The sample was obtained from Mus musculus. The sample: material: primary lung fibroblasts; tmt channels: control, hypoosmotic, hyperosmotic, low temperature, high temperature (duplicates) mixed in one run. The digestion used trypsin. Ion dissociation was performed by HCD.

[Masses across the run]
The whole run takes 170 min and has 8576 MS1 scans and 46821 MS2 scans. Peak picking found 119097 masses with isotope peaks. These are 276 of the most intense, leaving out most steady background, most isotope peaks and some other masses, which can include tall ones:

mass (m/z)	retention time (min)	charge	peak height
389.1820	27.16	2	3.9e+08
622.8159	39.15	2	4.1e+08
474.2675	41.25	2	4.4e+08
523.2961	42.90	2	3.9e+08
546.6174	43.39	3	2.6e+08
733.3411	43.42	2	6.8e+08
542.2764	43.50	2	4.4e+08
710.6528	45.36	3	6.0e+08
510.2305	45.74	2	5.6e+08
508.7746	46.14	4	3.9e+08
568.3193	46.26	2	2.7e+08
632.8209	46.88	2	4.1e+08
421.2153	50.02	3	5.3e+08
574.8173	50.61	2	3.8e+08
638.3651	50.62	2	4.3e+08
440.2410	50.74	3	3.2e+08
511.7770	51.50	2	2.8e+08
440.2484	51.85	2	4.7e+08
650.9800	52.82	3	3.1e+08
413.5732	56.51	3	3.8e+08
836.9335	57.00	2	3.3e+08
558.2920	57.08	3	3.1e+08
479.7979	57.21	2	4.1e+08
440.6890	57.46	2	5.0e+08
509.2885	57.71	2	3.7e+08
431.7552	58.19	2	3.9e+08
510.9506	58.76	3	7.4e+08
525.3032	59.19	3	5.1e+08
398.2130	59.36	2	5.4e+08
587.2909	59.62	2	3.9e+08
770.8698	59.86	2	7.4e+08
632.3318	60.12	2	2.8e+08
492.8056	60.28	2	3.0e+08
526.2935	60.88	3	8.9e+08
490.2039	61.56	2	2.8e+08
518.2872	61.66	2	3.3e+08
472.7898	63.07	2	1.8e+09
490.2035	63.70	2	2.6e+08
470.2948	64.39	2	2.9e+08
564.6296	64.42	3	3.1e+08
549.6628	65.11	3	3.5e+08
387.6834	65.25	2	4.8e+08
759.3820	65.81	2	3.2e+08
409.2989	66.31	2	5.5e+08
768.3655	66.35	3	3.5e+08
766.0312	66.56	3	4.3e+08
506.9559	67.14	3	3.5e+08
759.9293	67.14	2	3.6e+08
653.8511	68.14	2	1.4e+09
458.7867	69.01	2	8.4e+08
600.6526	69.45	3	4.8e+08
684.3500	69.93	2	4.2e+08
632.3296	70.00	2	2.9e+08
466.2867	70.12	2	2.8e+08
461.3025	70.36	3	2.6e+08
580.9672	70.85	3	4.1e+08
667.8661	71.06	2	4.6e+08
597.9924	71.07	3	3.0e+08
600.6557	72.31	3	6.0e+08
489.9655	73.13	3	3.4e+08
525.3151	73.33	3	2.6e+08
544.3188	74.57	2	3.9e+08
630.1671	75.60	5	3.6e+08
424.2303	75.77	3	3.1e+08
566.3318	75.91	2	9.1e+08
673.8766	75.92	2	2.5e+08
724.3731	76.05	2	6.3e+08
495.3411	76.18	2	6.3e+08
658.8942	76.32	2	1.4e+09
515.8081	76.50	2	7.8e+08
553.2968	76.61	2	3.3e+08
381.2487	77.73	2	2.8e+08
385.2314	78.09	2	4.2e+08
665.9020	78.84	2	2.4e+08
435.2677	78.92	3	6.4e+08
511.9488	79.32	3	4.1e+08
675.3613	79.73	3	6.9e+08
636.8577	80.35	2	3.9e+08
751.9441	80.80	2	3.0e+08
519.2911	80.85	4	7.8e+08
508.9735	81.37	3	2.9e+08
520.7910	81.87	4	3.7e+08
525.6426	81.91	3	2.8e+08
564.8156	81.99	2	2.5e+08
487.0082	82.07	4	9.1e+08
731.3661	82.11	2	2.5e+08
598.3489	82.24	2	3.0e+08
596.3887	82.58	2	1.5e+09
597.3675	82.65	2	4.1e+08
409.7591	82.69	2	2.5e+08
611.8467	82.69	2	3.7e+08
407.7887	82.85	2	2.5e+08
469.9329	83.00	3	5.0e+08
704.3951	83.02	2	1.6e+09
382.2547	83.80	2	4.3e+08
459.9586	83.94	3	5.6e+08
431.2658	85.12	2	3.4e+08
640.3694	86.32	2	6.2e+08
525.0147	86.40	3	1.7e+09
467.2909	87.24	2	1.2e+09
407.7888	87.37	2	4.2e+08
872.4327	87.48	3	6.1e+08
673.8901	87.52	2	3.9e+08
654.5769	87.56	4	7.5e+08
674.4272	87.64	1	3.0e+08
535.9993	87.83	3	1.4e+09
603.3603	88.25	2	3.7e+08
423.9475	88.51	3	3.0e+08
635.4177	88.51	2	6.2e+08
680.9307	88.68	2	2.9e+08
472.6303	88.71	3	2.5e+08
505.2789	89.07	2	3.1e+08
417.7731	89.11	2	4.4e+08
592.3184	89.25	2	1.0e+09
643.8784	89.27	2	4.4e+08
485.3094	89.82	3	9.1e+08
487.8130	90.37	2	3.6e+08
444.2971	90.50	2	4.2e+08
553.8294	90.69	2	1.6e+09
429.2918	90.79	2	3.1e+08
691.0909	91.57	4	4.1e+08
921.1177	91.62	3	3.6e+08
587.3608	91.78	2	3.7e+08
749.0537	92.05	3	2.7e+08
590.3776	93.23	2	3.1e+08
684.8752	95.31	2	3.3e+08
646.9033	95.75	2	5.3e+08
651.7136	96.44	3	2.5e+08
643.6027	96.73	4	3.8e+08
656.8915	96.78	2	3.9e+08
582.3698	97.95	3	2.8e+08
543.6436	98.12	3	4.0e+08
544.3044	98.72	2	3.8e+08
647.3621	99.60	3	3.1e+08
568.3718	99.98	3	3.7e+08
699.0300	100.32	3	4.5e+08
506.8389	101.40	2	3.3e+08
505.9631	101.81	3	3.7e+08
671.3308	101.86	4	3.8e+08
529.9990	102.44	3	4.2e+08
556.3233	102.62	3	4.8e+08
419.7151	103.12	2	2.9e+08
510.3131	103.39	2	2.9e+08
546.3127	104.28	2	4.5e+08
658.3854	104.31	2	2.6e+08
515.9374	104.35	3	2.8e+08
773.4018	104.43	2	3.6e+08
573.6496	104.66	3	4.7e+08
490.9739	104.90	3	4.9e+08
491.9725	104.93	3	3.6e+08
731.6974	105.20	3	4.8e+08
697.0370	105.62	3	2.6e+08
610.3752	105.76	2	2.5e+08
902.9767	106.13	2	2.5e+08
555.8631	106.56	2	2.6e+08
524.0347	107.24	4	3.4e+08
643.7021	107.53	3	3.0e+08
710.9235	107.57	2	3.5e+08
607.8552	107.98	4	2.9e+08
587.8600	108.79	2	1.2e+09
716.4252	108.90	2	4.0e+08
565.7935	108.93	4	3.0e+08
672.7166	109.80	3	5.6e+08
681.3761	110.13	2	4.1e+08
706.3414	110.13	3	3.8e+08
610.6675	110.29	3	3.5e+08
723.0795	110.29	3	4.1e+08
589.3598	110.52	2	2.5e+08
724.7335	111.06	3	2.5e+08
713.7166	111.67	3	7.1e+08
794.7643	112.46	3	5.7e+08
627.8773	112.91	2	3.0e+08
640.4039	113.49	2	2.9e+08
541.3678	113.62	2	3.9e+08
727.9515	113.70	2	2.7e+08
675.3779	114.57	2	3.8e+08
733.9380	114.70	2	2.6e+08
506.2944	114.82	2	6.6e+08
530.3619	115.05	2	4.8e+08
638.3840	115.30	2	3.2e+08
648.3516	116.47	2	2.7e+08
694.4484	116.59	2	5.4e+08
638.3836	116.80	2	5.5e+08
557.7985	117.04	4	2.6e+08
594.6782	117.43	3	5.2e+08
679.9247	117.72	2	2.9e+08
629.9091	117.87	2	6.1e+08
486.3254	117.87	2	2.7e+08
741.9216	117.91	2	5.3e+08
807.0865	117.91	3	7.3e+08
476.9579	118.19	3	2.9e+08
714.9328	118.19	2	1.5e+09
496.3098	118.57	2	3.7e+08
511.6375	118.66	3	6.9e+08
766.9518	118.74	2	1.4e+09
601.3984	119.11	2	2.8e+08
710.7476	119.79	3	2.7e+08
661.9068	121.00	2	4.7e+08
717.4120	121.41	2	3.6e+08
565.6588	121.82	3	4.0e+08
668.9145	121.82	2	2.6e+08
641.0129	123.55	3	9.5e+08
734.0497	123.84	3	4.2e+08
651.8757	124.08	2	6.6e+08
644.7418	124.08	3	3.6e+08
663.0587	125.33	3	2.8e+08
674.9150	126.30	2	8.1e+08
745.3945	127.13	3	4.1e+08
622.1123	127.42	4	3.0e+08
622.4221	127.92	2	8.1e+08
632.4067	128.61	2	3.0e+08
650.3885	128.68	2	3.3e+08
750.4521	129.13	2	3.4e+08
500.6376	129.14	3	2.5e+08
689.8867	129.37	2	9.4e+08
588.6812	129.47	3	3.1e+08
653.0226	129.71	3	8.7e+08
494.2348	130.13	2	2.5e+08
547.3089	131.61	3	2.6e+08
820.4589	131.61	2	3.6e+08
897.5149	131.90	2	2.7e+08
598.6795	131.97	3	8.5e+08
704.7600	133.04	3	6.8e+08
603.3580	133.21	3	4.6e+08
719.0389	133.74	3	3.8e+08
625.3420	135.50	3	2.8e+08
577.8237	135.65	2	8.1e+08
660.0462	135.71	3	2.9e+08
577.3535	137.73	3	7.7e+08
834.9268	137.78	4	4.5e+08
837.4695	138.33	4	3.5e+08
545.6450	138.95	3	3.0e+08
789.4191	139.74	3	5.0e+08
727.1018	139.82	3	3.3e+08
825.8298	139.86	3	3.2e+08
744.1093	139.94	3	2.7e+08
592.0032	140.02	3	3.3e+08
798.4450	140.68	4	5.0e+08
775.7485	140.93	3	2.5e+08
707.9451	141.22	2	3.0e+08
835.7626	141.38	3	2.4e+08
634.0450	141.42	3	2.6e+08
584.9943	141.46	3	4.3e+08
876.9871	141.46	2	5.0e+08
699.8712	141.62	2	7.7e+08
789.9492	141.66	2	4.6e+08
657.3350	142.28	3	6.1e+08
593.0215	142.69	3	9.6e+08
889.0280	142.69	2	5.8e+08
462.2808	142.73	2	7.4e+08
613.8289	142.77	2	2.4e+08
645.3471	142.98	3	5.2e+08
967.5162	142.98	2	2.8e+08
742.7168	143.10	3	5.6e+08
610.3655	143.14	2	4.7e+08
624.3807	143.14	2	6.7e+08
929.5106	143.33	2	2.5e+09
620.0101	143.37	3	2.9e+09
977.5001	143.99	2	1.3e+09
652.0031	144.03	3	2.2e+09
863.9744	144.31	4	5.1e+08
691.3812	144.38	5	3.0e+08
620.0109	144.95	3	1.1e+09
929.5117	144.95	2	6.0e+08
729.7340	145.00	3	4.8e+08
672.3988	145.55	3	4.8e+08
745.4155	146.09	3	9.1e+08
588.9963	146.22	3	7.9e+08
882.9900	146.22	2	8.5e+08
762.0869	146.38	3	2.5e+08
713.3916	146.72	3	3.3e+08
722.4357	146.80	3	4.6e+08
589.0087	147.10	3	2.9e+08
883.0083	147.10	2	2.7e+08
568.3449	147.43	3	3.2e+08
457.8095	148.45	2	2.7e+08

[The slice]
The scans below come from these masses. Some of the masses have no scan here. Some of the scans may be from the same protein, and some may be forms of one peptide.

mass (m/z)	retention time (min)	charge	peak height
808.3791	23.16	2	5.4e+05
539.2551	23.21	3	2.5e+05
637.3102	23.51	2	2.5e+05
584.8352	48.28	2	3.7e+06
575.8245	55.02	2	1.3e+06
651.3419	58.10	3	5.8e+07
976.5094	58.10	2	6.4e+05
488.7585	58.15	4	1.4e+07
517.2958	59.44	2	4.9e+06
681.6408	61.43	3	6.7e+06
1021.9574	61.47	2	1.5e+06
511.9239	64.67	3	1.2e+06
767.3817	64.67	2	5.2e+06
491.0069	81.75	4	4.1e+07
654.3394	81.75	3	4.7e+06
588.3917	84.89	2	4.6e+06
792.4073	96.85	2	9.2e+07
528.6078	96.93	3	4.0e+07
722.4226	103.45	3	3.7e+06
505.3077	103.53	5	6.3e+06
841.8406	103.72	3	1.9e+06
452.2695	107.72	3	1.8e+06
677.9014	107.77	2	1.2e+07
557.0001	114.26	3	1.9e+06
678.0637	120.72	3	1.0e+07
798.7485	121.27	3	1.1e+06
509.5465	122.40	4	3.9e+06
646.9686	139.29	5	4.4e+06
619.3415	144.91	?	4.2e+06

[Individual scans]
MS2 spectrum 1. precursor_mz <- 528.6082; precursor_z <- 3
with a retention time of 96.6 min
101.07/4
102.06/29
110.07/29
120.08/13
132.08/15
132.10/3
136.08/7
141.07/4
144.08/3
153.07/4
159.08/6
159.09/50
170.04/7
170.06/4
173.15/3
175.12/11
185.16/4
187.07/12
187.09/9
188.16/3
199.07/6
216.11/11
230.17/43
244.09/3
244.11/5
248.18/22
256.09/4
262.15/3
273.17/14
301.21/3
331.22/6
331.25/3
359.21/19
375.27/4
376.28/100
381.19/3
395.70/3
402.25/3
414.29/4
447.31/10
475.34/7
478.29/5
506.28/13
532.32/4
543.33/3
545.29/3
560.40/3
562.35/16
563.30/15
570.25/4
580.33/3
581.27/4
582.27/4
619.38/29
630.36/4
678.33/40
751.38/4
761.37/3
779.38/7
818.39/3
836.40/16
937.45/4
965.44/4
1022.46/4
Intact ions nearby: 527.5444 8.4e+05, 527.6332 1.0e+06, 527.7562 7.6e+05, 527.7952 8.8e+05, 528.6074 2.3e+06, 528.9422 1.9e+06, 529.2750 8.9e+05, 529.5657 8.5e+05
Top hit: [+229.1629]-EFGDTGEGWK[+229.1629] - firm, 99%
Explained peaks: imm(E) = 102.06, imm(F) = 120.08, int(TG-H2O) = 141.07, int(TG) = 159.08, imm(W) = 159.09, int(GE) = 187.07, int(GW-CO) = 216.11, cleaved tag = 230.17, int(GEG) = 244.09, int(GW) = 244.11, y2-NH3^2 = 273.17, a1 = 331.22, b1 = 359.21, y1 = 376.28, a2 = 478.29, b2 = 506.28, b3-H2O = 545.29, y2 = 562.35, b3 = 563.30, y3 = 619.38, b4 = 678.33, a5 = 751.38, b5-H2O = 761.37, b5 = 779.38, b6-H2O = 818.39, b6 = 836.40, a7 = 937.45, b7 = 965.44, b8 = 1022.46

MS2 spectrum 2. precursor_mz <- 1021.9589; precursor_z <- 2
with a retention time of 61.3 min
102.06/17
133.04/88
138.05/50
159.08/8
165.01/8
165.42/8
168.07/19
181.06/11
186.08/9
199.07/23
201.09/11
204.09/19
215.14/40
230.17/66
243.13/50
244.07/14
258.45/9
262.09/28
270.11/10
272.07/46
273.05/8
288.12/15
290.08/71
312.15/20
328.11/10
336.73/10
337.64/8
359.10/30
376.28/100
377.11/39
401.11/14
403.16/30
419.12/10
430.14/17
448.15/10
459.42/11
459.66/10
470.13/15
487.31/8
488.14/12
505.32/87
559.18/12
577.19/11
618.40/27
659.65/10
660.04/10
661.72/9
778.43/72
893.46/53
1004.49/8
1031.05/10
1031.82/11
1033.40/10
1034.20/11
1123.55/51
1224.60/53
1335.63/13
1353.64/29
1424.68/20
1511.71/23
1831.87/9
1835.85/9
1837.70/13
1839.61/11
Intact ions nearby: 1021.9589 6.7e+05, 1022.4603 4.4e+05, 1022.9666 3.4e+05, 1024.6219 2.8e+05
Top hit: IEC[+57.0215]ESAETTEDC[+57.0215]IEK[+229.1629] - firm, 99%
Explained peaks: imm(E) = 102.06, imm(C(cam)) = 133.04, int(SA) = 159.08, int(AE) = 201.09, a2 = 215.14, cleaved tag = 230.17, b2 = 243.13, int(EC[+57.0215]-CO) = 262.09, int(ESA-H2O) = 270.11, int(EC[+57.0215]-H2O) = 272.07, int(ESA) = 288.12, int(EC[+57.0215]) = 290.08, int(C[+57.0215]ES-H2O) = 359.10, y1 = 376.28, int(C[+57.0215]ES) = 377.11, int(EC[+57.0215]E-H2O) = 401.11, b3 = 403.16, int(EC[+57.0215]E) = 419.12, int(C[+57.0215]ESA) = 448.15, y2-H2O = 487.31, y2 = 505.32, y3 = 618.40, y4 = 778.43, y5 = 893.46, y6-H2O = 1004.49, y7 = 1123.55, y8 = 1224.60, y9-H2O = 1335.63, y9 = 1353.64, y10 = 1424.68, y11 = 1511.71

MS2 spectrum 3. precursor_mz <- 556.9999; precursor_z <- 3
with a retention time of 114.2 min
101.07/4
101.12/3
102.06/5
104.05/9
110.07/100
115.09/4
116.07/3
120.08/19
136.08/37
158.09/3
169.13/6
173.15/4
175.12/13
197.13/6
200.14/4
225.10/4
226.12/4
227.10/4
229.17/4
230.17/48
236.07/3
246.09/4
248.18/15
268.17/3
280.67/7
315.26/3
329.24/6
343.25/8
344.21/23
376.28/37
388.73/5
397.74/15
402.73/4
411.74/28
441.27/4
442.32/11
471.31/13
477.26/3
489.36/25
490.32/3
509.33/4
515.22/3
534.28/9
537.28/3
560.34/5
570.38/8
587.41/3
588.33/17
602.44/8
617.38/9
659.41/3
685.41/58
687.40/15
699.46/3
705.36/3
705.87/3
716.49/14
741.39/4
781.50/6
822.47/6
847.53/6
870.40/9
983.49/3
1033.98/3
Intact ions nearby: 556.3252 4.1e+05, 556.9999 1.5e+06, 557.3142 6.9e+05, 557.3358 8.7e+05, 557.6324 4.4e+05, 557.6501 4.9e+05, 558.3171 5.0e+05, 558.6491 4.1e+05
Top hit: [+229.1629]-LQVDHMNLLK[+229.1629] - firm, 99%
Explained peaks: imm(Q) = 101.07, imm(M) = 104.05, imm(H) = 110.07, cleaved tag = 230.17, int(MN) = 246.09, a1 = 315.26, b1 = 343.25, y1 = 376.28, b5-H2O^2 = 402.73, b5^2 = 411.74, b2 = 471.31, b6^2 = 477.26, y2 = 489.36, b7^2 = 534.28, b3 = 570.38, y3 = 602.44, b4 = 685.41, y4-NH3 = 699.46, y4 = 716.49, b5 = 822.47, y5 = 847.53

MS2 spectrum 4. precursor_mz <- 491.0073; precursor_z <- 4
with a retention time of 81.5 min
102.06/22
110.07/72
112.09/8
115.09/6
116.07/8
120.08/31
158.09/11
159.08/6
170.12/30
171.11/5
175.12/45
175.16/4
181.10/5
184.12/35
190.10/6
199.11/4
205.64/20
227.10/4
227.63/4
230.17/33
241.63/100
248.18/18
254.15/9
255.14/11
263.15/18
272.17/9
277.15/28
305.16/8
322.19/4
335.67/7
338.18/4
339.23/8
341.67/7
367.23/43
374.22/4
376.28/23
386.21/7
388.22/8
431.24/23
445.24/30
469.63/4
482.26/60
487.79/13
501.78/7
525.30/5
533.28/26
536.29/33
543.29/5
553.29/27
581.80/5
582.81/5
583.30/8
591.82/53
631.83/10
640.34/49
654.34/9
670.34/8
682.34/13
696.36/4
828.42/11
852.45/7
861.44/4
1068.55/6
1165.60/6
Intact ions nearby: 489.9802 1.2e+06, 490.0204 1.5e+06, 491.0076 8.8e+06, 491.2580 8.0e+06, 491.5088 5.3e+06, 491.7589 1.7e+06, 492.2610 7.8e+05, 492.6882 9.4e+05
Top hit: [+229.1629]-HDAEPPTRYETLFR - firm, 99%
Explained peaks: imm(E) = 102.06, imm(H) = 110.07, imm(R-NH3) = 112.09, imm(F) = 120.08, y1-NH3 = 158.09, int(PT-CO) = 171.11, y1 = 175.12, int(PT-H2O) = 181.10, b1^2 = 184.12, int(PT) = 199.11, int(EP) = 227.10, cleaved tag = 230.17, b2^2 = 241.63, b3^2 = 277.15, y2-NH3 = 305.16, y2 = 322.19, a1 = 339.23, b4^2 = 341.67, b1 = 367.23, b2 = 482.26, a3 = 525.30, y8^2 = 543.29, b3 = 553.29, y9-H2O^2 = 582.81, y9-NH3^2 = 583.30, y9^2 = 591.82, y10-NH3^2 = 631.83, y10^2 = 640.34, p^3 = 654.34, b4 = 682.34, y6 = 828.42, y8-NH3 = 1068.55, y9-NH3 = 1165.60

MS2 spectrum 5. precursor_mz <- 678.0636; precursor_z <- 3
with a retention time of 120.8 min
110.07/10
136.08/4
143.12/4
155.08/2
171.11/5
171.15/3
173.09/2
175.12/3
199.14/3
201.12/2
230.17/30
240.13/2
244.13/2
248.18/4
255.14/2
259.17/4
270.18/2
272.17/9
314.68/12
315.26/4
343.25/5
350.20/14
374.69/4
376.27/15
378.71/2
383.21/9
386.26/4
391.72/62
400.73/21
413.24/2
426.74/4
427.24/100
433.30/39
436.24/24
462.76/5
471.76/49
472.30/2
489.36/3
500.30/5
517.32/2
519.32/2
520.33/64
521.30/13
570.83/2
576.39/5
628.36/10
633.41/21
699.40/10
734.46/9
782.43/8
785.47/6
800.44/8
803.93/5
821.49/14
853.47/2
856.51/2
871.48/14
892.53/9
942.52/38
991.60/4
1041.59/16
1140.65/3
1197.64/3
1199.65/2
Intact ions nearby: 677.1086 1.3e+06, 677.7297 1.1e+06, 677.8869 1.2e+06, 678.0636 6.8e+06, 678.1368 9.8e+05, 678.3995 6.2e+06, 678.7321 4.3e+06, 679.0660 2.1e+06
Top hit: [+229.1629]-GVNQATAAVVASTISGK[+229.1629] - firm, 99%
Explained peaks: cleaved tag = 230.17, int(ATA) = 244.13, int(AVV) = 270.18, y1 = 376.27, b2 = 386.26, y2 = 433.30, b3 = 500.30, y3 = 520.33, b4 = 628.36, y4 = 633.41, b5 = 699.40, y5 = 734.46, b6-H2O = 782.43, b6 = 800.44, y6 = 821.49, b7-H2O = 853.47, b7 = 871.48, y7 = 892.53, b8 = 942.52, y8 = 991.60, b9 = 1041.59, b10 = 1140.65

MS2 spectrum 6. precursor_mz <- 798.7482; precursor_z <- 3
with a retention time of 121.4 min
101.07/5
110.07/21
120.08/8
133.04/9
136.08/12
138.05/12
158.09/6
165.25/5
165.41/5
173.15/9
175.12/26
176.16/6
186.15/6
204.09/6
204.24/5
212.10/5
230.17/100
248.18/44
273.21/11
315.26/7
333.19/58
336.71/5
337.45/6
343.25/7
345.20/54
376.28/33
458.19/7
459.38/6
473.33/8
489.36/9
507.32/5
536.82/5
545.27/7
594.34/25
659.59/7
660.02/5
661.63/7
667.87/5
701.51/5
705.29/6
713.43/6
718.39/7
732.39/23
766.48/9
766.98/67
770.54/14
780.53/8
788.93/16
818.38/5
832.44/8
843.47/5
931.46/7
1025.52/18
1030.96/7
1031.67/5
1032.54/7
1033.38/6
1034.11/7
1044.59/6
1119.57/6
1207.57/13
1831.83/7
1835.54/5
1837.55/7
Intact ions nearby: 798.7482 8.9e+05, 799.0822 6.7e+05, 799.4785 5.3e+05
Top hit: [+229.1629]-N[+0.9840]LK[+229.1629]QEDFELLC[+57.0215]PDGTR - firm, 99%
Explained peaks: imm(Q) = 101.07, imm(F) = 120.08, imm(C(cam)) = 133.04, y1-NH3 = 158.09, y1 = 175.12, cleaved tag = 230.17, y3 = 333.19, b1 = 345.20, b5^2 = 536.82, y5 = 545.27, b6^2 = 594.34, b7^2 = 667.87, y6 = 705.29, b8^2 = 732.39, b9^2 = 788.93, y7 = 818.38, y8 = 931.46, y15^2 = 1025.52, y10 = 1207.57

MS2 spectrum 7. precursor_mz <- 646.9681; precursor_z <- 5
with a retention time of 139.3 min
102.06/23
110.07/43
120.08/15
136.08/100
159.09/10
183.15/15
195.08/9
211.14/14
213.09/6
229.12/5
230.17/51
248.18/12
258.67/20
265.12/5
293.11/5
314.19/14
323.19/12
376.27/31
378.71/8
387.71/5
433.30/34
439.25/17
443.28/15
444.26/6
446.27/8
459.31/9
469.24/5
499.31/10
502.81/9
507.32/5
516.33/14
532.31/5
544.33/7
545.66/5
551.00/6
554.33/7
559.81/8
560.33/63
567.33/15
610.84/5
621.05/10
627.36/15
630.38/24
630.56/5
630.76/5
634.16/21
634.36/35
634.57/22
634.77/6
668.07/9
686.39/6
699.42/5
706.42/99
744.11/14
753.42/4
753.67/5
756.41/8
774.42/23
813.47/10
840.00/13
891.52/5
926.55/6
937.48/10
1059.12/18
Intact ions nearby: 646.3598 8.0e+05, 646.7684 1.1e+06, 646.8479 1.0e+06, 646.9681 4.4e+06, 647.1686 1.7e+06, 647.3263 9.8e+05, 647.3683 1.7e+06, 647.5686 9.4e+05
Top hit: [+229.1629]-RIQTYLESTK[+229.1629]PIIDLYEEM[+15.9949]GK[+229.1629] - good, 90%
Explained peaks: imm(E) = 102.06, imm(Y) = 136.08, int(PI-CO) = 183.15, int(PI) = 211.14, int(ID) = 229.12, cleaved tag = 230.17, int(TY) = 265.12, int(YE) = 293.11, y1 = 376.27, y2 = 433.30, int(PIID) = 439.25, b5^2 = 446.27, int(TK[+229.1629]) = 459.31, b6^2 = 502.81, y3-CH4SO = 516.33, b10^3 = 560.33, b7^2 = 567.33, b8^2 = 610.84, b12^3 = 630.38, p-CH4SO^5 = 634.16, p-CH4SO^5 isotope = 634.36, p-CH4SO^5 2nd isotope = 634.57, p-CH4SO^5 3rd isotope = 634.77, b13^3 = 668.07, b14^3 = 706.42, b15^3 = 744.11, y5-CH4SO = 774.42, b10^2 = 840.00, b5 = 891.52, y6-CH4SO = 937.48, b14^2 = 1059.12

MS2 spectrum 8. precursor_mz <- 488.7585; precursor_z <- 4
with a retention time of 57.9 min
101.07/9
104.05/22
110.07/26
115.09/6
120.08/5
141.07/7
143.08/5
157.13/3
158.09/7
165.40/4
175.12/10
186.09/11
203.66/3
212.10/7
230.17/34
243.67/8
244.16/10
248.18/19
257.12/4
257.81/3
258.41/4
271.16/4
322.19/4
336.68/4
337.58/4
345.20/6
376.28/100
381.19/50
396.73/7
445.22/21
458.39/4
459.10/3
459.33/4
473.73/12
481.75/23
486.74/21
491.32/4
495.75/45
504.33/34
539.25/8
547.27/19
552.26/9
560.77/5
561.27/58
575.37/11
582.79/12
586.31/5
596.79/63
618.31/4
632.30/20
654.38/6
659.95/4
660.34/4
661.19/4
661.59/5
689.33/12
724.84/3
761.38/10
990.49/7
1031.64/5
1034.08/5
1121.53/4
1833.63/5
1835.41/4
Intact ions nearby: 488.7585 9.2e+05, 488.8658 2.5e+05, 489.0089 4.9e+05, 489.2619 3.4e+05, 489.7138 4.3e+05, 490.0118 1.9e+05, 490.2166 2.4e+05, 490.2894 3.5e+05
Top hit: [+229.1629]-REMDQTMAANAQK[+229.1629] - firm, 99%
Explained peaks: imm(Q) = 101.07, imm(M) = 104.05, int(AA-CO) = 115.09, int(AA) = 143.08, int(AN-CO) = 158.09, int(AN) = 186.09, cleaved tag = 230.17, y2-NH3^2 = 244.16, int(AAN) = 257.12, y1 = 376.28, b4^2 = 381.19, b5^2 = 445.22, b6-H2O^2 = 486.74, b6^2 = 495.75, y2 = 504.33, b7-H2O^2 = 552.26, b7^2 = 561.27, y3 = 575.37, b8^2 = 596.79, b9^2 = 632.30, b10^2 = 689.33, b11^2 = 724.84, b4 = 761.38, b6 = 990.49, b7 = 1121.53

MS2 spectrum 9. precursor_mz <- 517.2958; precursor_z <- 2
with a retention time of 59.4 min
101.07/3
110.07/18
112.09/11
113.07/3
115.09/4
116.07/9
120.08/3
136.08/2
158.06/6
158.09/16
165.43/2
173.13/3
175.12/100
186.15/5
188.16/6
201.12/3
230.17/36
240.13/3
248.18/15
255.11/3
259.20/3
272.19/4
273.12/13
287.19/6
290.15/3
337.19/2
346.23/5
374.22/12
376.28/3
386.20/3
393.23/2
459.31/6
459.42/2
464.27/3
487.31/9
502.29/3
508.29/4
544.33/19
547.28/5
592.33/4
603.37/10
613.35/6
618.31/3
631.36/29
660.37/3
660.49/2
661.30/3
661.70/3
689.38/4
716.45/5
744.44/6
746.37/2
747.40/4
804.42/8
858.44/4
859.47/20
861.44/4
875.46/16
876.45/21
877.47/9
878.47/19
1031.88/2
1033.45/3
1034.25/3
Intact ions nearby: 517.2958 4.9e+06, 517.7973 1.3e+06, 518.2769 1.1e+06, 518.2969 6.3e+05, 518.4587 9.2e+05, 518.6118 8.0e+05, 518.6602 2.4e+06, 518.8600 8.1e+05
Top hit: [+229.1629]-GSLGSLDR - firm, 99%
Explained peaks: imm(R-NH3) = 112.09, y1-NH3 = 158.09, int(SL-CO) = 173.13, y1 = 175.12, int(SL) = 201.12, cleaved tag = 230.17, a1 = 259.20, y2-NH3 = 273.12, b1 = 287.19, y2 = 290.15, a2 = 346.23, b2 = 374.22, y3-NH3 = 386.20, a3 = 459.31, b3 = 487.31, p-H2O^2 = 508.29, b4 = 544.33, y5 = 547.28, a5 = 603.37, b5-H2O = 613.35, b5 = 631.36, y6 = 660.37, a6 = 716.45, b6 = 744.44, y7 = 747.40, b7 = 859.47

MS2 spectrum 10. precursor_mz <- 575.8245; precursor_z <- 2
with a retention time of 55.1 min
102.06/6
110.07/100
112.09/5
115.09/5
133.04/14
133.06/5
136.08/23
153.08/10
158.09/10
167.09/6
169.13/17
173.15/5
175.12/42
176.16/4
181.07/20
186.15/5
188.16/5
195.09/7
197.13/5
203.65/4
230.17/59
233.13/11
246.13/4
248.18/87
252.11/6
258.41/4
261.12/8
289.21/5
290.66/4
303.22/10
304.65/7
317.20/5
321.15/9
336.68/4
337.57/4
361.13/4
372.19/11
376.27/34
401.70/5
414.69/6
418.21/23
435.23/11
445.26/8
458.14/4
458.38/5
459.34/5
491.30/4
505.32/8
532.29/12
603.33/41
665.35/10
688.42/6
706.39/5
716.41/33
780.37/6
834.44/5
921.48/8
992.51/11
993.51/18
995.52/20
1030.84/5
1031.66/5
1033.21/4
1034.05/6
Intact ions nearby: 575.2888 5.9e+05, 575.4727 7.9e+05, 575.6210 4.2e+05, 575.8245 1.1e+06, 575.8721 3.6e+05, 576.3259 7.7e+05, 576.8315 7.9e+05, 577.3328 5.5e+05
Top hit: [+229.1629]-SQSALPYR - firm, 99%
Explained peaks: imm(R-NH3) = 112.09, imm(Y) = 136.08, y1-NH3 = 158.09, y1 = 175.12, cleaved tag = 230.17, a1 = 289.21, b1 = 317.20, y2-NH3 = 321.15, y3-NH3 = 418.21, y3 = 435.23, b2 = 445.26, b3 = 532.29, b4 = 603.33, a5 = 688.42, y6 = 706.39, b5 = 716.41, y7 = 834.44

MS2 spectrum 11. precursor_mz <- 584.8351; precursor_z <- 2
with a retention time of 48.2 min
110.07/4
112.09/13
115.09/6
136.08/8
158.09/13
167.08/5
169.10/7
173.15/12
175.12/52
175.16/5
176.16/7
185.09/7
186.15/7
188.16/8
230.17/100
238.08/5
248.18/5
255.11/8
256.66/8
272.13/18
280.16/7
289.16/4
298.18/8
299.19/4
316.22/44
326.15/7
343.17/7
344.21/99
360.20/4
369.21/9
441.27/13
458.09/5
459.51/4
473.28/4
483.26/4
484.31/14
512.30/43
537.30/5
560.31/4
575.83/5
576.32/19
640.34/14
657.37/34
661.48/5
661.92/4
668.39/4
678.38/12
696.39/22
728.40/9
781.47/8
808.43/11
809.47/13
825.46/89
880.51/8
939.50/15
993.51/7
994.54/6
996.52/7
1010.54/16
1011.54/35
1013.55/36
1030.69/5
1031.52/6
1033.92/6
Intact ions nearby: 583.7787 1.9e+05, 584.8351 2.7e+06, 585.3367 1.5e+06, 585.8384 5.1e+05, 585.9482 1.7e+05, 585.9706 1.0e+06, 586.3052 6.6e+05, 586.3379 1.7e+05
Top hit: [+229.1629]-NPAPSLANR - firm, 99%
Explained peaks: imm(R-NH3) = 112.09, y1-NH3 = 158.09, int(PS-H2O) = 167.08, int(PA) = 169.10, y1 = 175.12, int(PS) = 185.09, cleaved tag = 230.17, y2-NH3 = 272.13, int(PSL-H2O) = 280.16, y2 = 289.16, int(PSL) = 298.18, a1 = 316.22, y3-NH3 = 343.17, b1 = 344.21, y3 = 360.20, int(APSL) = 369.21, b2 = 441.27, y4 = 473.28, int(PSLAN) = 483.26, a3 = 484.31, b3 = 512.30, int(PAPSLA) = 537.30, y5 = 560.31, p-H2O^2 = 575.83, p-NH3^2 = 576.32, y6-NH3 = 640.34, y6 = 657.37, b5-H2O = 678.38, b5 = 696.39, y7 = 728.40, a6 = 781.47, y8-NH3 = 808.43, b6 = 809.47, y8 = 825.46, b7 = 880.51

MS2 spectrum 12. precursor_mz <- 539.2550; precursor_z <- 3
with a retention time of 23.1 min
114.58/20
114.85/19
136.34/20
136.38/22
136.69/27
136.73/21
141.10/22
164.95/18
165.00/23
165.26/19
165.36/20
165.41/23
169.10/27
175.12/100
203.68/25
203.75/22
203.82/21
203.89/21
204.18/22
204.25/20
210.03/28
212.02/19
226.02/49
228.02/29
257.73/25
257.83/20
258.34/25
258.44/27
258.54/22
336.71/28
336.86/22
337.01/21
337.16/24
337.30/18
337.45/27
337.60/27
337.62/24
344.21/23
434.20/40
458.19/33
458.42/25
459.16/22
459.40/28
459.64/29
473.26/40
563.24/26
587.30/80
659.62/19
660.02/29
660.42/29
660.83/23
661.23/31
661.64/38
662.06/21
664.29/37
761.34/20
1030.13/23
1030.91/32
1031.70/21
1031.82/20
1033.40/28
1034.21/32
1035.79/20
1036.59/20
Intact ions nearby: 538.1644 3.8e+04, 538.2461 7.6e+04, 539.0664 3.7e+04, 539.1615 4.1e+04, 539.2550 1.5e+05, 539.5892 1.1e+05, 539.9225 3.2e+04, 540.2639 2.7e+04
Top hit: [+229.1629]-NENPNGPTEGSDR - firm, 99%
Explained peaks: y1 = 175.12, b1 = 344.21, y4 = 434.20, y9-NH3^2 = 458.19, b2 = 473.26, y5 = 563.24, b3 = 587.30, y6 = 664.29, y7 = 761.34

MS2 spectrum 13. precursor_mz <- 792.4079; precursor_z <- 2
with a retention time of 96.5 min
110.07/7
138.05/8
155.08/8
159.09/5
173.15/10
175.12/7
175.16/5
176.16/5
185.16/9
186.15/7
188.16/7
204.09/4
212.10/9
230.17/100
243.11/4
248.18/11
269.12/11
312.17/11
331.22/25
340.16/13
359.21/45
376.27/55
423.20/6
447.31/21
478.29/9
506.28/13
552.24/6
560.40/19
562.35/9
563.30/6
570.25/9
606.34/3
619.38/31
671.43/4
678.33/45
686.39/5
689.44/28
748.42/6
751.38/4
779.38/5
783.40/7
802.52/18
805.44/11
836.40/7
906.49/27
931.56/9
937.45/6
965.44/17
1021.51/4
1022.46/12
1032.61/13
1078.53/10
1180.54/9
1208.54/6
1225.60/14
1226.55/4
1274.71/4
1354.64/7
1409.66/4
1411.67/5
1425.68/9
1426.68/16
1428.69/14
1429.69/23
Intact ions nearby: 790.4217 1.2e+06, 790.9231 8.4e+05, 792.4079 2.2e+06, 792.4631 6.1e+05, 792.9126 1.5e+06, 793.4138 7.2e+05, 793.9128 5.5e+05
Same neutral mass as scan 1, in a different charge state and at about the same time. Recurring here: scan 1's b4, b5, b6, b7, b8, y1, y2 and y3.
Top hit: [+229.1629]-EFGDTGEGWK[+229.1629] - firm, 99%
Explained peaks: imm(W) = 159.09, cleaved tag = 230.17, a1 = 331.22, b1 = 359.21, y1 = 376.27, a2 = 478.29, b2 = 506.28, y2 = 562.35, b3 = 563.30, y3 = 619.38, b4 = 678.33, y4 = 748.42, a5 = 751.38, b5 = 779.38, p-H2O^2 = 783.40, y5 = 805.44, b6 = 836.40, y6 = 906.49, a7 = 937.45, b7 = 965.44, y7 = 1021.51, b8 = 1022.46, y8 = 1078.53, a9 = 1180.54, b9 = 1208.54, y9 = 1225.60

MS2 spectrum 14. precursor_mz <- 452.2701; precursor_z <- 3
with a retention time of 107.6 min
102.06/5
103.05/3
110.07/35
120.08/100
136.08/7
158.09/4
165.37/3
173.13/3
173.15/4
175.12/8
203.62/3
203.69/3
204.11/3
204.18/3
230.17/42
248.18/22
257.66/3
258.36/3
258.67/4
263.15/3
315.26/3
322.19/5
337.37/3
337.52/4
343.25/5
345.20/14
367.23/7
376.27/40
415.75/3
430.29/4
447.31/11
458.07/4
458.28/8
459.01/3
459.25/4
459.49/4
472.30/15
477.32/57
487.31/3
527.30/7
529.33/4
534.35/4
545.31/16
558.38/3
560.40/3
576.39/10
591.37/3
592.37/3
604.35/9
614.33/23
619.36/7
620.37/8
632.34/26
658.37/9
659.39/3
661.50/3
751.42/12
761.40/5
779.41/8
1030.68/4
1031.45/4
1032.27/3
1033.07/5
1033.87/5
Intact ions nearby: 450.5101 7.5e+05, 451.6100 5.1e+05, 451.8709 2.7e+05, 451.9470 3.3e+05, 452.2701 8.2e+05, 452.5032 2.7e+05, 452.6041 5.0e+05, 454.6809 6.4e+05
Top hit: [+229.1629]-DLSSFVTK[+229.1629] - firm, 99%
Explained peaks: imm(F) = 120.08, cleaved tag = 230.17, b1 = 345.20, y1 = 376.27, a2 = 430.29, b2 = 458.28, y2 = 477.32, b3-H2O = 527.30, b3 = 545.31, y3-H2O = 558.38, y3 = 576.39, a4 = 604.35, b4-H2O = 614.33, b4 = 632.34, a5 = 751.42, b5-H2O = 761.40, b5 = 779.41

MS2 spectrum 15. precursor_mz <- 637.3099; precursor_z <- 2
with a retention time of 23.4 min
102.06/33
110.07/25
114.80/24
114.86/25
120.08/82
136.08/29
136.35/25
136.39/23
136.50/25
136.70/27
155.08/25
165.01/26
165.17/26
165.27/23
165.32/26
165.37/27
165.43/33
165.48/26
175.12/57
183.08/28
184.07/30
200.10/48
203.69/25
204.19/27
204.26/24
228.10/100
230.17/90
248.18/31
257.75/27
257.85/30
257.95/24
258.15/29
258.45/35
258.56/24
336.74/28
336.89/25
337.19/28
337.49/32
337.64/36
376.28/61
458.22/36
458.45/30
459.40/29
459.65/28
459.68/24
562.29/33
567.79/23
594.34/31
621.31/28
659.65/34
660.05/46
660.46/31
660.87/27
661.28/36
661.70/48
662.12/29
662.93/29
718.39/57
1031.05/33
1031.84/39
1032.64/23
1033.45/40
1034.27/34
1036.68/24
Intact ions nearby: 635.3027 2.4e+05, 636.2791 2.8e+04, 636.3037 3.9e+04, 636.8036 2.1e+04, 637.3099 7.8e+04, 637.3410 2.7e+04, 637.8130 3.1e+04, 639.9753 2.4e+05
Top hit: not identified

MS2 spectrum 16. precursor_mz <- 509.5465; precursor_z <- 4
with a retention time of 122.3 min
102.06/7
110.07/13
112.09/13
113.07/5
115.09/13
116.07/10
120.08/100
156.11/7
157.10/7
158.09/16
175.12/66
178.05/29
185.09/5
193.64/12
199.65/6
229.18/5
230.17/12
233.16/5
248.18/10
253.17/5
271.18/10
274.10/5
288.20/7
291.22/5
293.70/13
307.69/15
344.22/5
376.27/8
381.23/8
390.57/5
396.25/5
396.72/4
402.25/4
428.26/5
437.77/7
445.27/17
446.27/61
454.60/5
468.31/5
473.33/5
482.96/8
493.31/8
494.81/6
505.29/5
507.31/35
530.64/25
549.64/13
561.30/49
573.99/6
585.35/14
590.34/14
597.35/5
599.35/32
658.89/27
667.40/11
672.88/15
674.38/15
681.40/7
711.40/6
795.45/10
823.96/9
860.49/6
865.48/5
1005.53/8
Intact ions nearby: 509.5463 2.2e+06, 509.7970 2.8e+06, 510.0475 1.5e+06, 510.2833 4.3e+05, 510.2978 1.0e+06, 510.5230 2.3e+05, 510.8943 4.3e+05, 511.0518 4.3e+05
Top hit: [+229.1629]-RVEFLRPSFIDGTIR - firm, 99%
Explained peaks: imm(E) = 102.06, imm(R-NH3) = 112.09, imm(F) = 120.08, int(PS-CO) = 157.10, y1-NH3 = 158.09, y1 = 175.12, int(PS) = 185.09, b1^2 = 193.64, cleaved tag = 230.17, y2-NH3 = 271.18, int(DGT) = 274.10, y2 = 288.20, b3^2 = 307.69, b6^3 = 344.22, b4^2 = 381.23, y4-H2O = 428.26, b5^2 = 437.77, y4 = 446.27, b9^3 = 454.60, b2-NH3 = 468.31, p-NH3^4 = 505.29, b6-NH3^2 = 507.31, b11^3 = 530.64, b12^3 = 549.64, y5 = 561.30, b3-NH3 = 597.35, b8-NH3^2 = 599.35, b9-NH3^2 = 672.88, y6 = 674.38, b9^2 = 681.40, y12^2 = 711.40, b11^2 = 795.45, b12^2 = 823.96, b13-H2O^2 = 865.48, y9 = 1005.53

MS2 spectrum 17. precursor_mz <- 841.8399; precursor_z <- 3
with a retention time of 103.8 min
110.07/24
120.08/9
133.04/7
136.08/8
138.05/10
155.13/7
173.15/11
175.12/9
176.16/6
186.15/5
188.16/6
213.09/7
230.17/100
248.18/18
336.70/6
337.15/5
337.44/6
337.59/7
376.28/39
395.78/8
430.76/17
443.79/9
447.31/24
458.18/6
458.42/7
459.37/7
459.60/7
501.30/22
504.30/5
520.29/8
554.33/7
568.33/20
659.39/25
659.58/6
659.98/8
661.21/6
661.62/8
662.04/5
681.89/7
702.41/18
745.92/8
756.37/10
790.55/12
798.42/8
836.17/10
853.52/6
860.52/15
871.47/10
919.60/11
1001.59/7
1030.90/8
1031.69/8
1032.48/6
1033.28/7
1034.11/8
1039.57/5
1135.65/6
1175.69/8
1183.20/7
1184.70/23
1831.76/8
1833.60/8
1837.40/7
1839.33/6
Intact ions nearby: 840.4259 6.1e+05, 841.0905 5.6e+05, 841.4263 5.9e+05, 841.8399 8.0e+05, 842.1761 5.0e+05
Top hit: [+229.1629]-K[+229.1629]GTDFQLNQLEGK[+229.1629]K[+229.1629] via the M+1 peak - firm, 99%
Explained peaks: imm(F) = 120.08, cleaved tag = 230.17, y1 = 376.28, y3^2 = 395.78, b4^2 = 430.76, b5^2 = 504.30, b6^2 = 568.33, b8^2 = 681.89, b9^2 = 745.92, y3 = 790.55, b4 = 860.52, y4 = 919.60, b6 = 1135.65

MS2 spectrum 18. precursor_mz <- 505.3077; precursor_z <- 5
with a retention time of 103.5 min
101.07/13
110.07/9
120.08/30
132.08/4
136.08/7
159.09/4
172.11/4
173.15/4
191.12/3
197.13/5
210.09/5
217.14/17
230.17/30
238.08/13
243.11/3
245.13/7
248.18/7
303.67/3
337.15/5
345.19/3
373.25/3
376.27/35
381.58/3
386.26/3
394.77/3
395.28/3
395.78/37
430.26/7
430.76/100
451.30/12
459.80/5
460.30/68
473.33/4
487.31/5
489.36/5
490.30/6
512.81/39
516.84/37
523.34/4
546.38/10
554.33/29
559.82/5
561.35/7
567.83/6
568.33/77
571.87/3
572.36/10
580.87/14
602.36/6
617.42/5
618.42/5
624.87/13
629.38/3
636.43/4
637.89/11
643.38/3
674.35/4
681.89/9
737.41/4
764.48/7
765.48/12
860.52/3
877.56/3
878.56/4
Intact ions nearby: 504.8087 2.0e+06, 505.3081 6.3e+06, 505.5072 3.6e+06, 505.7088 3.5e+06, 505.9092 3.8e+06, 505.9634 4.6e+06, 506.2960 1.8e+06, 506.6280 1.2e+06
Top hit: [+229.1629]-K[+229.1629]GTDFQLNQLEGK[+229.1629]K[+229.1629] - firm, 99%
Explained peaks: imm(Q) = 101.07, imm(F) = 120.08, cleaved tag = 230.17, int(NQ) = 243.11, b3^2 = 373.25, y1 = 376.27, y3^2 = 395.78, b4^2 = 430.76, y4-H2O^2 = 451.30, y4^2 = 460.30, y5^2 = 516.84, b6-NH3^2 = 559.82, b6^2 = 568.33, y6-H2O^2 = 571.87, y6-NH3^2 = 572.36, y6^2 = 580.87, b7^2 = 624.87, y7-NH3^2 = 629.38, y7^2 = 637.89, b8^2 = 681.89, b9-NH3^2 = 737.41, b4 = 860.52

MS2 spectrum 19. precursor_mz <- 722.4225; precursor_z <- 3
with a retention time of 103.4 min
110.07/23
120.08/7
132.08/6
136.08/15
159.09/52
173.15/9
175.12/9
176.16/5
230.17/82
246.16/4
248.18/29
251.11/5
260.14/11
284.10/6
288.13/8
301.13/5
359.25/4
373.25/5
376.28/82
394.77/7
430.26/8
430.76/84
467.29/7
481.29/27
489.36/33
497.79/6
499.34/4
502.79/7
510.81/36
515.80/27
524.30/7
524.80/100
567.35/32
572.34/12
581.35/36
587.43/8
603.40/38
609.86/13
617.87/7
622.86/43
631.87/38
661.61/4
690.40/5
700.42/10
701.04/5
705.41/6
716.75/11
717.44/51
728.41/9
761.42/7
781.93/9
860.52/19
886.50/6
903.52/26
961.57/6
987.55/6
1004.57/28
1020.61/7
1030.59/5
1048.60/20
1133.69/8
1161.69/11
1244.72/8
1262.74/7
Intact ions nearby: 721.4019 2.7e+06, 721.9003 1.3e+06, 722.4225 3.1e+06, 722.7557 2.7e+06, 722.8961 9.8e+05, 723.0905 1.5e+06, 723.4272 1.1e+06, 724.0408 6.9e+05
Relative to scan 18, this peptide measures about 357.26 Da lighter. The peaks in common include scan 18's b3^2, b4, b4^2 and y1.
Top hit: [+229.1629]-K[+229.1629]GTDFQLNQLEGK[+229.1629] - fair, 65%
Explained peaks: imm(F) = 120.08, cleaved tag = 230.17, y1-NH3 = 359.25, b3^2 = 373.25, y1 = 376.28, b4^2 = 430.76, b1 = 587.43, p-NH3^3 = 716.75, y11^2 = 761.42, b4 = 860.52, b12-H2O^2 = 886.50

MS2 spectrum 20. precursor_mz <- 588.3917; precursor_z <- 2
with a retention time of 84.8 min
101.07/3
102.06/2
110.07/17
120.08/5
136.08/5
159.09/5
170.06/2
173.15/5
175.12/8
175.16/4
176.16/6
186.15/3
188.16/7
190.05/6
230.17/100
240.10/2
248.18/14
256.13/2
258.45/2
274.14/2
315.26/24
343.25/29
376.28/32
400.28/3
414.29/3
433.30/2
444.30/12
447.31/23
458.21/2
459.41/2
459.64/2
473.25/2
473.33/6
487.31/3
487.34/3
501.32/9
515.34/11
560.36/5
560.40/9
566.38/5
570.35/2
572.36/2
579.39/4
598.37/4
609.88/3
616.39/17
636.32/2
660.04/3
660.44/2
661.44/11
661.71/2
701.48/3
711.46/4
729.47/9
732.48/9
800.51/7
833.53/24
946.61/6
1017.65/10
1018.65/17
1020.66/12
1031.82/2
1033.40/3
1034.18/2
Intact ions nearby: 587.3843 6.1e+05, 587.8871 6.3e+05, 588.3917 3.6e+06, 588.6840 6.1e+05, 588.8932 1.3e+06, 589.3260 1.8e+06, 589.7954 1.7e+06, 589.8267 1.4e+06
Top hit: [+229.1629]-ITATIAK[+229.1629] - firm, 99%
Explained peaks: cleaved tag = 230.17, int(TAT-H2O) = 256.13, int(TAT) = 274.14, a1 = 315.26, b1 = 343.25, y1 = 376.28, b2 = 444.30, y2 = 447.31, a3 = 487.34, b3 = 515.34, y3 = 560.40, p-H2O^2 = 579.39, b4-H2O = 598.37, b4 = 616.39, y4 = 661.44, a5 = 701.48, b5-H2O = 711.46, b5 = 729.47, y5 = 732.48, b6 = 800.51, y6 = 833.53

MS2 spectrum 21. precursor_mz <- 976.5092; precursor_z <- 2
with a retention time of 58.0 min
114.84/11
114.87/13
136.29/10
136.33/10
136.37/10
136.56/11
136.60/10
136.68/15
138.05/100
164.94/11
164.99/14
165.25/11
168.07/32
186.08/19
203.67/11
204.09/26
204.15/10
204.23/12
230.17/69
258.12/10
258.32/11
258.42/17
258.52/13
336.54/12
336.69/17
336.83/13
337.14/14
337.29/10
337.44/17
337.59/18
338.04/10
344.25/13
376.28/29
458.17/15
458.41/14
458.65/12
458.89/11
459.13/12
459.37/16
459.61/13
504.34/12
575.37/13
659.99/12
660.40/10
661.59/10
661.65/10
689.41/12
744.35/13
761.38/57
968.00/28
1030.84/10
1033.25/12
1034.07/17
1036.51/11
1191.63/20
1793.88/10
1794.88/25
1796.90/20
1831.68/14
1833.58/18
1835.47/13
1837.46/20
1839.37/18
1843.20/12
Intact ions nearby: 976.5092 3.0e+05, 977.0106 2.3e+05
Same neutral mass as scan 8, at another charge and at about the same time. Shared peaks include that scan's b4, y1, y2 and y3.
Top hit: [+229.1629]-REMDQTMAANAQK[+229.1629] - good, 90%
Explained peaks: cleaved tag = 230.17, y1 = 376.28, y2 = 504.34, y3 = 575.37, y4 = 689.41, b4-NH3 = 744.35, b4 = 761.38, p-NH3^2 = 968.00, y9 = 1191.63

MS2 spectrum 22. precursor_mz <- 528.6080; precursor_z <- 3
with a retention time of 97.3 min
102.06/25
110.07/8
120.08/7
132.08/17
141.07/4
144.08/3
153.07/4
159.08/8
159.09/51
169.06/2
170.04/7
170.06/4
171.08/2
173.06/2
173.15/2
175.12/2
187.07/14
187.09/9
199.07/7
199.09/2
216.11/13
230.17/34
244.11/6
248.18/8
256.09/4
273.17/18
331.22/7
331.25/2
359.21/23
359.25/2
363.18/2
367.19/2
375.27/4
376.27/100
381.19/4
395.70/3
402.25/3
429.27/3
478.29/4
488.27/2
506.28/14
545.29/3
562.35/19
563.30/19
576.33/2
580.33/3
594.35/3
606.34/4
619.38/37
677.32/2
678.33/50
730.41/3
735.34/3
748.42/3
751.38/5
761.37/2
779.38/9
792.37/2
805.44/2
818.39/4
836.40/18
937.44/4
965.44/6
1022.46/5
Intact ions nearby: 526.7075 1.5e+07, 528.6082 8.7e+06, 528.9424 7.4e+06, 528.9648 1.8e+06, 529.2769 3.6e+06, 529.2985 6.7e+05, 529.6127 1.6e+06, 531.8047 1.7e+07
Same precursor as scan 1. The peaks in common include scan 1's b4, b5, b6, b7, b8, y1, y2 and y3.
Top hit: [+229.1629]-EFGDTGEGWK[+229.1629] - firm, 99%
Explained peaks: imm(E) = 102.06, imm(F) = 120.08, int(TG-H2O) = 141.07, int(TG) = 159.08, imm(W) = 159.09, int(GE-H2O) = 169.06, int(GD) = 173.06, int(GE) = 187.07, int(GW-CO) = 216.11, cleaved tag = 230.17, int(GW) = 244.11, y2-NH3^2 = 273.17, a1 = 331.22, b1 = 359.21, y1-NH3 = 359.25, y1 = 376.27, a2 = 478.29, b2-H2O = 488.27, b2 = 506.28, b3-H2O = 545.29, y2 = 562.35, b3 = 563.30, y3 = 619.38, b4 = 678.33, y4-H2O = 730.41, y4 = 748.42, a5 = 751.38, b5-H2O = 761.37, b5 = 779.38, y5 = 805.44, b6-H2O = 818.39, b6 = 836.40, a7 = 937.44, b7 = 965.44, b8 = 1022.46

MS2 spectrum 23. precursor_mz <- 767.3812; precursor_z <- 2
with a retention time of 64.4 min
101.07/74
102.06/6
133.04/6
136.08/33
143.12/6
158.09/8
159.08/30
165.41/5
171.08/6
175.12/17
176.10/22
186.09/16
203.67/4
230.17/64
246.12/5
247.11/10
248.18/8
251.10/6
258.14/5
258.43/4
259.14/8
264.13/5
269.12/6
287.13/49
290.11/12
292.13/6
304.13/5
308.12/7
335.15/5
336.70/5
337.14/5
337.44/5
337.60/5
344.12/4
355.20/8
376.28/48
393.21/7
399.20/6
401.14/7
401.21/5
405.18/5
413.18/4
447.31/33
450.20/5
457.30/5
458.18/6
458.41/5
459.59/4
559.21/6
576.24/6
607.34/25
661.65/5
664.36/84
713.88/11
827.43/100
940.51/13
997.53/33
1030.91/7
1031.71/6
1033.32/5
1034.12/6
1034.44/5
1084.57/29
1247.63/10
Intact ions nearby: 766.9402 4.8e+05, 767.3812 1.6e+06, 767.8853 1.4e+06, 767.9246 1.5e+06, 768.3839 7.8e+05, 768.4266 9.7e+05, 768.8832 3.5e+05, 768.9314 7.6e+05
Top hit: TGQYSGIYGC[+57.0215]AK[+229.1629] - firm, 99%
Explained peaks: imm(Q) = 101.07, imm(C(cam)) = 133.04, imm(Y) = 136.08, int(GQ-CO) = 158.09, b2 = 159.08, int(GQ) = 186.09, cleaved tag = 230.17, int(YS) = 251.10, int(SGI) = 258.14, a3 = 259.14, int(QY-CO) = 264.13, b3-H2O = 269.12, b3 = 287.13, int(YSG-H2O) = 290.11, int(QY) = 292.13, int(YSG) = 308.12, y1 = 376.28, y2 = 447.31, b4 = 450.20, b6-H2O = 576.24, y3 = 607.34, y4 = 664.36, y5 = 827.43, y6 = 940.51, y7 = 997.53, y8 = 1084.57, y9 = 1247.63

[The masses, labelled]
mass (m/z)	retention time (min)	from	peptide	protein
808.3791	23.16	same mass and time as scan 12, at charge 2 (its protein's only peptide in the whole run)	[+229.1629]-NENPNGPTEGSDR	Lpar1 (rests on one peptide)
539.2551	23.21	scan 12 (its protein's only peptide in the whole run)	[+229.1629]-NENPNGPTEGSDR	Lpar1 (rests on one peptide)
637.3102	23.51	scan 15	not assigned	-
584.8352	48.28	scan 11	[+229.1629]-NPAPSLANR	Cdyl
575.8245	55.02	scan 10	[+229.1629]-SQSALPYR	Rps13
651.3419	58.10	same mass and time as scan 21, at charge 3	[+229.1629]-REMDQTMAANAQK[+229.1629]	Cmpk1
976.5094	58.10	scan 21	[+229.1629]-REMDQTMAANAQK[+229.1629]	Cmpk1
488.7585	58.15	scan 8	[+229.1629]-REMDQTMAANAQK[+229.1629]	Cmpk1
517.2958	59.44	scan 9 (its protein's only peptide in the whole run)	[+229.1629]-GSLGSLDR	Arvcf (rests on one peptide)
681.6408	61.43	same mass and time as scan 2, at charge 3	IEC[+57.0215]ESAETTEDC[+57.0215]IEK[+229.1629]	Tf
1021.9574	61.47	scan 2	IEC[+57.0215]ESAETTEDC[+57.0215]IEK[+229.1629]	Tf
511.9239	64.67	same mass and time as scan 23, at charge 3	TGQYSGIYGC[+57.0215]AK[+229.1629]	Slc25a24
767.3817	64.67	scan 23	TGQYSGIYGC[+57.0215]AK[+229.1629]	Slc25a24
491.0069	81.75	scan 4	[+229.1629]-HDAEPPTRYETLFR	Slc25a24
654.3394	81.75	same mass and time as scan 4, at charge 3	[+229.1629]-HDAEPPTRYETLFR	Slc25a24
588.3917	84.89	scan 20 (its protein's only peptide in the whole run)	[+229.1629]-ITATIAK[+229.1629]	Map4k3 (or a close relative) (rests on one peptide)
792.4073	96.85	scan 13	[+229.1629]-EFGDTGEGWK[+229.1629]	Nucb1
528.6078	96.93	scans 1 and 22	[+229.1629]-EFGDTGEGWK[+229.1629]	Nucb1
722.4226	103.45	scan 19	[+229.1629]-K[+229.1629]GTDFQLNQLEGK[+229.1629] (uncertain)	Tf, if the peptide is right
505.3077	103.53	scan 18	[+229.1629]-K[+229.1629]GTDFQLNQLEGK[+229.1629]K[+229.1629]	Tf
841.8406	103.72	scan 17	[+229.1629]-K[+229.1629]GTDFQLNQLEGK[+229.1629]K[+229.1629] via the M+1 peak	Tf
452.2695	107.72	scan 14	[+229.1629]-DLSSFVTK[+229.1629]	Kif3b (or a close relative)
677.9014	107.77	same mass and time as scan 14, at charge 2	[+229.1629]-DLSSFVTK[+229.1629]	Kif3b (or a close relative)
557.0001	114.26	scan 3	[+229.1629]-LQVDHMNLLK[+229.1629]	Nucb1
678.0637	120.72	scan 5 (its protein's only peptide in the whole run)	[+229.1629]-GVNQATAAVVASTISGK[+229.1629]	Hip1 (rests on one peptide)
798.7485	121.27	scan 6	[+229.1629]-N[+0.9840]LK[+229.1629]QEDFELLC[+57.0215]PDGTR	Tf
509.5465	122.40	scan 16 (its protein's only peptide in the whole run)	[+229.1629]-RVEFLRPSFIDGTIR	Nectin1 (rests on one peptide)
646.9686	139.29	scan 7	[+229.1629]-RIQTYLESTK[+229.1629]PIIDLYEEM[+15.9949]GK[+229.1629]	Cmpk1
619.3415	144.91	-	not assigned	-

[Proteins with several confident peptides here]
- Scans 1, 3, 13 and 22: 2 peptides of Nucleobindin-1 (Nucb1, Q02819). These scans cover residues 126-135 and 324-333 of its 459 residues.
- Scans 2, 6, 17 and 18: 3 peptides of Serotransferrin (Tf, Q921I1). These scans cover residues 122-135, 384-398 and 573-588 of its 697 residues. Scan 19 may belong here too.
- Scans 4 and 23: 2 peptides of Mitochondrial adenyl nucleotide antiporter SLC25A24 (Slc25a24, Q8BMD8). These scans cover residues 16-29 and 319-330 of its 475 residues.
- Scans 7, 8 and 21: 2 peptides of UMP-CMP kinase (Cmpk1, Q9DBP5). These scans cover residues 74-86 and 151-171 of its 196 residues.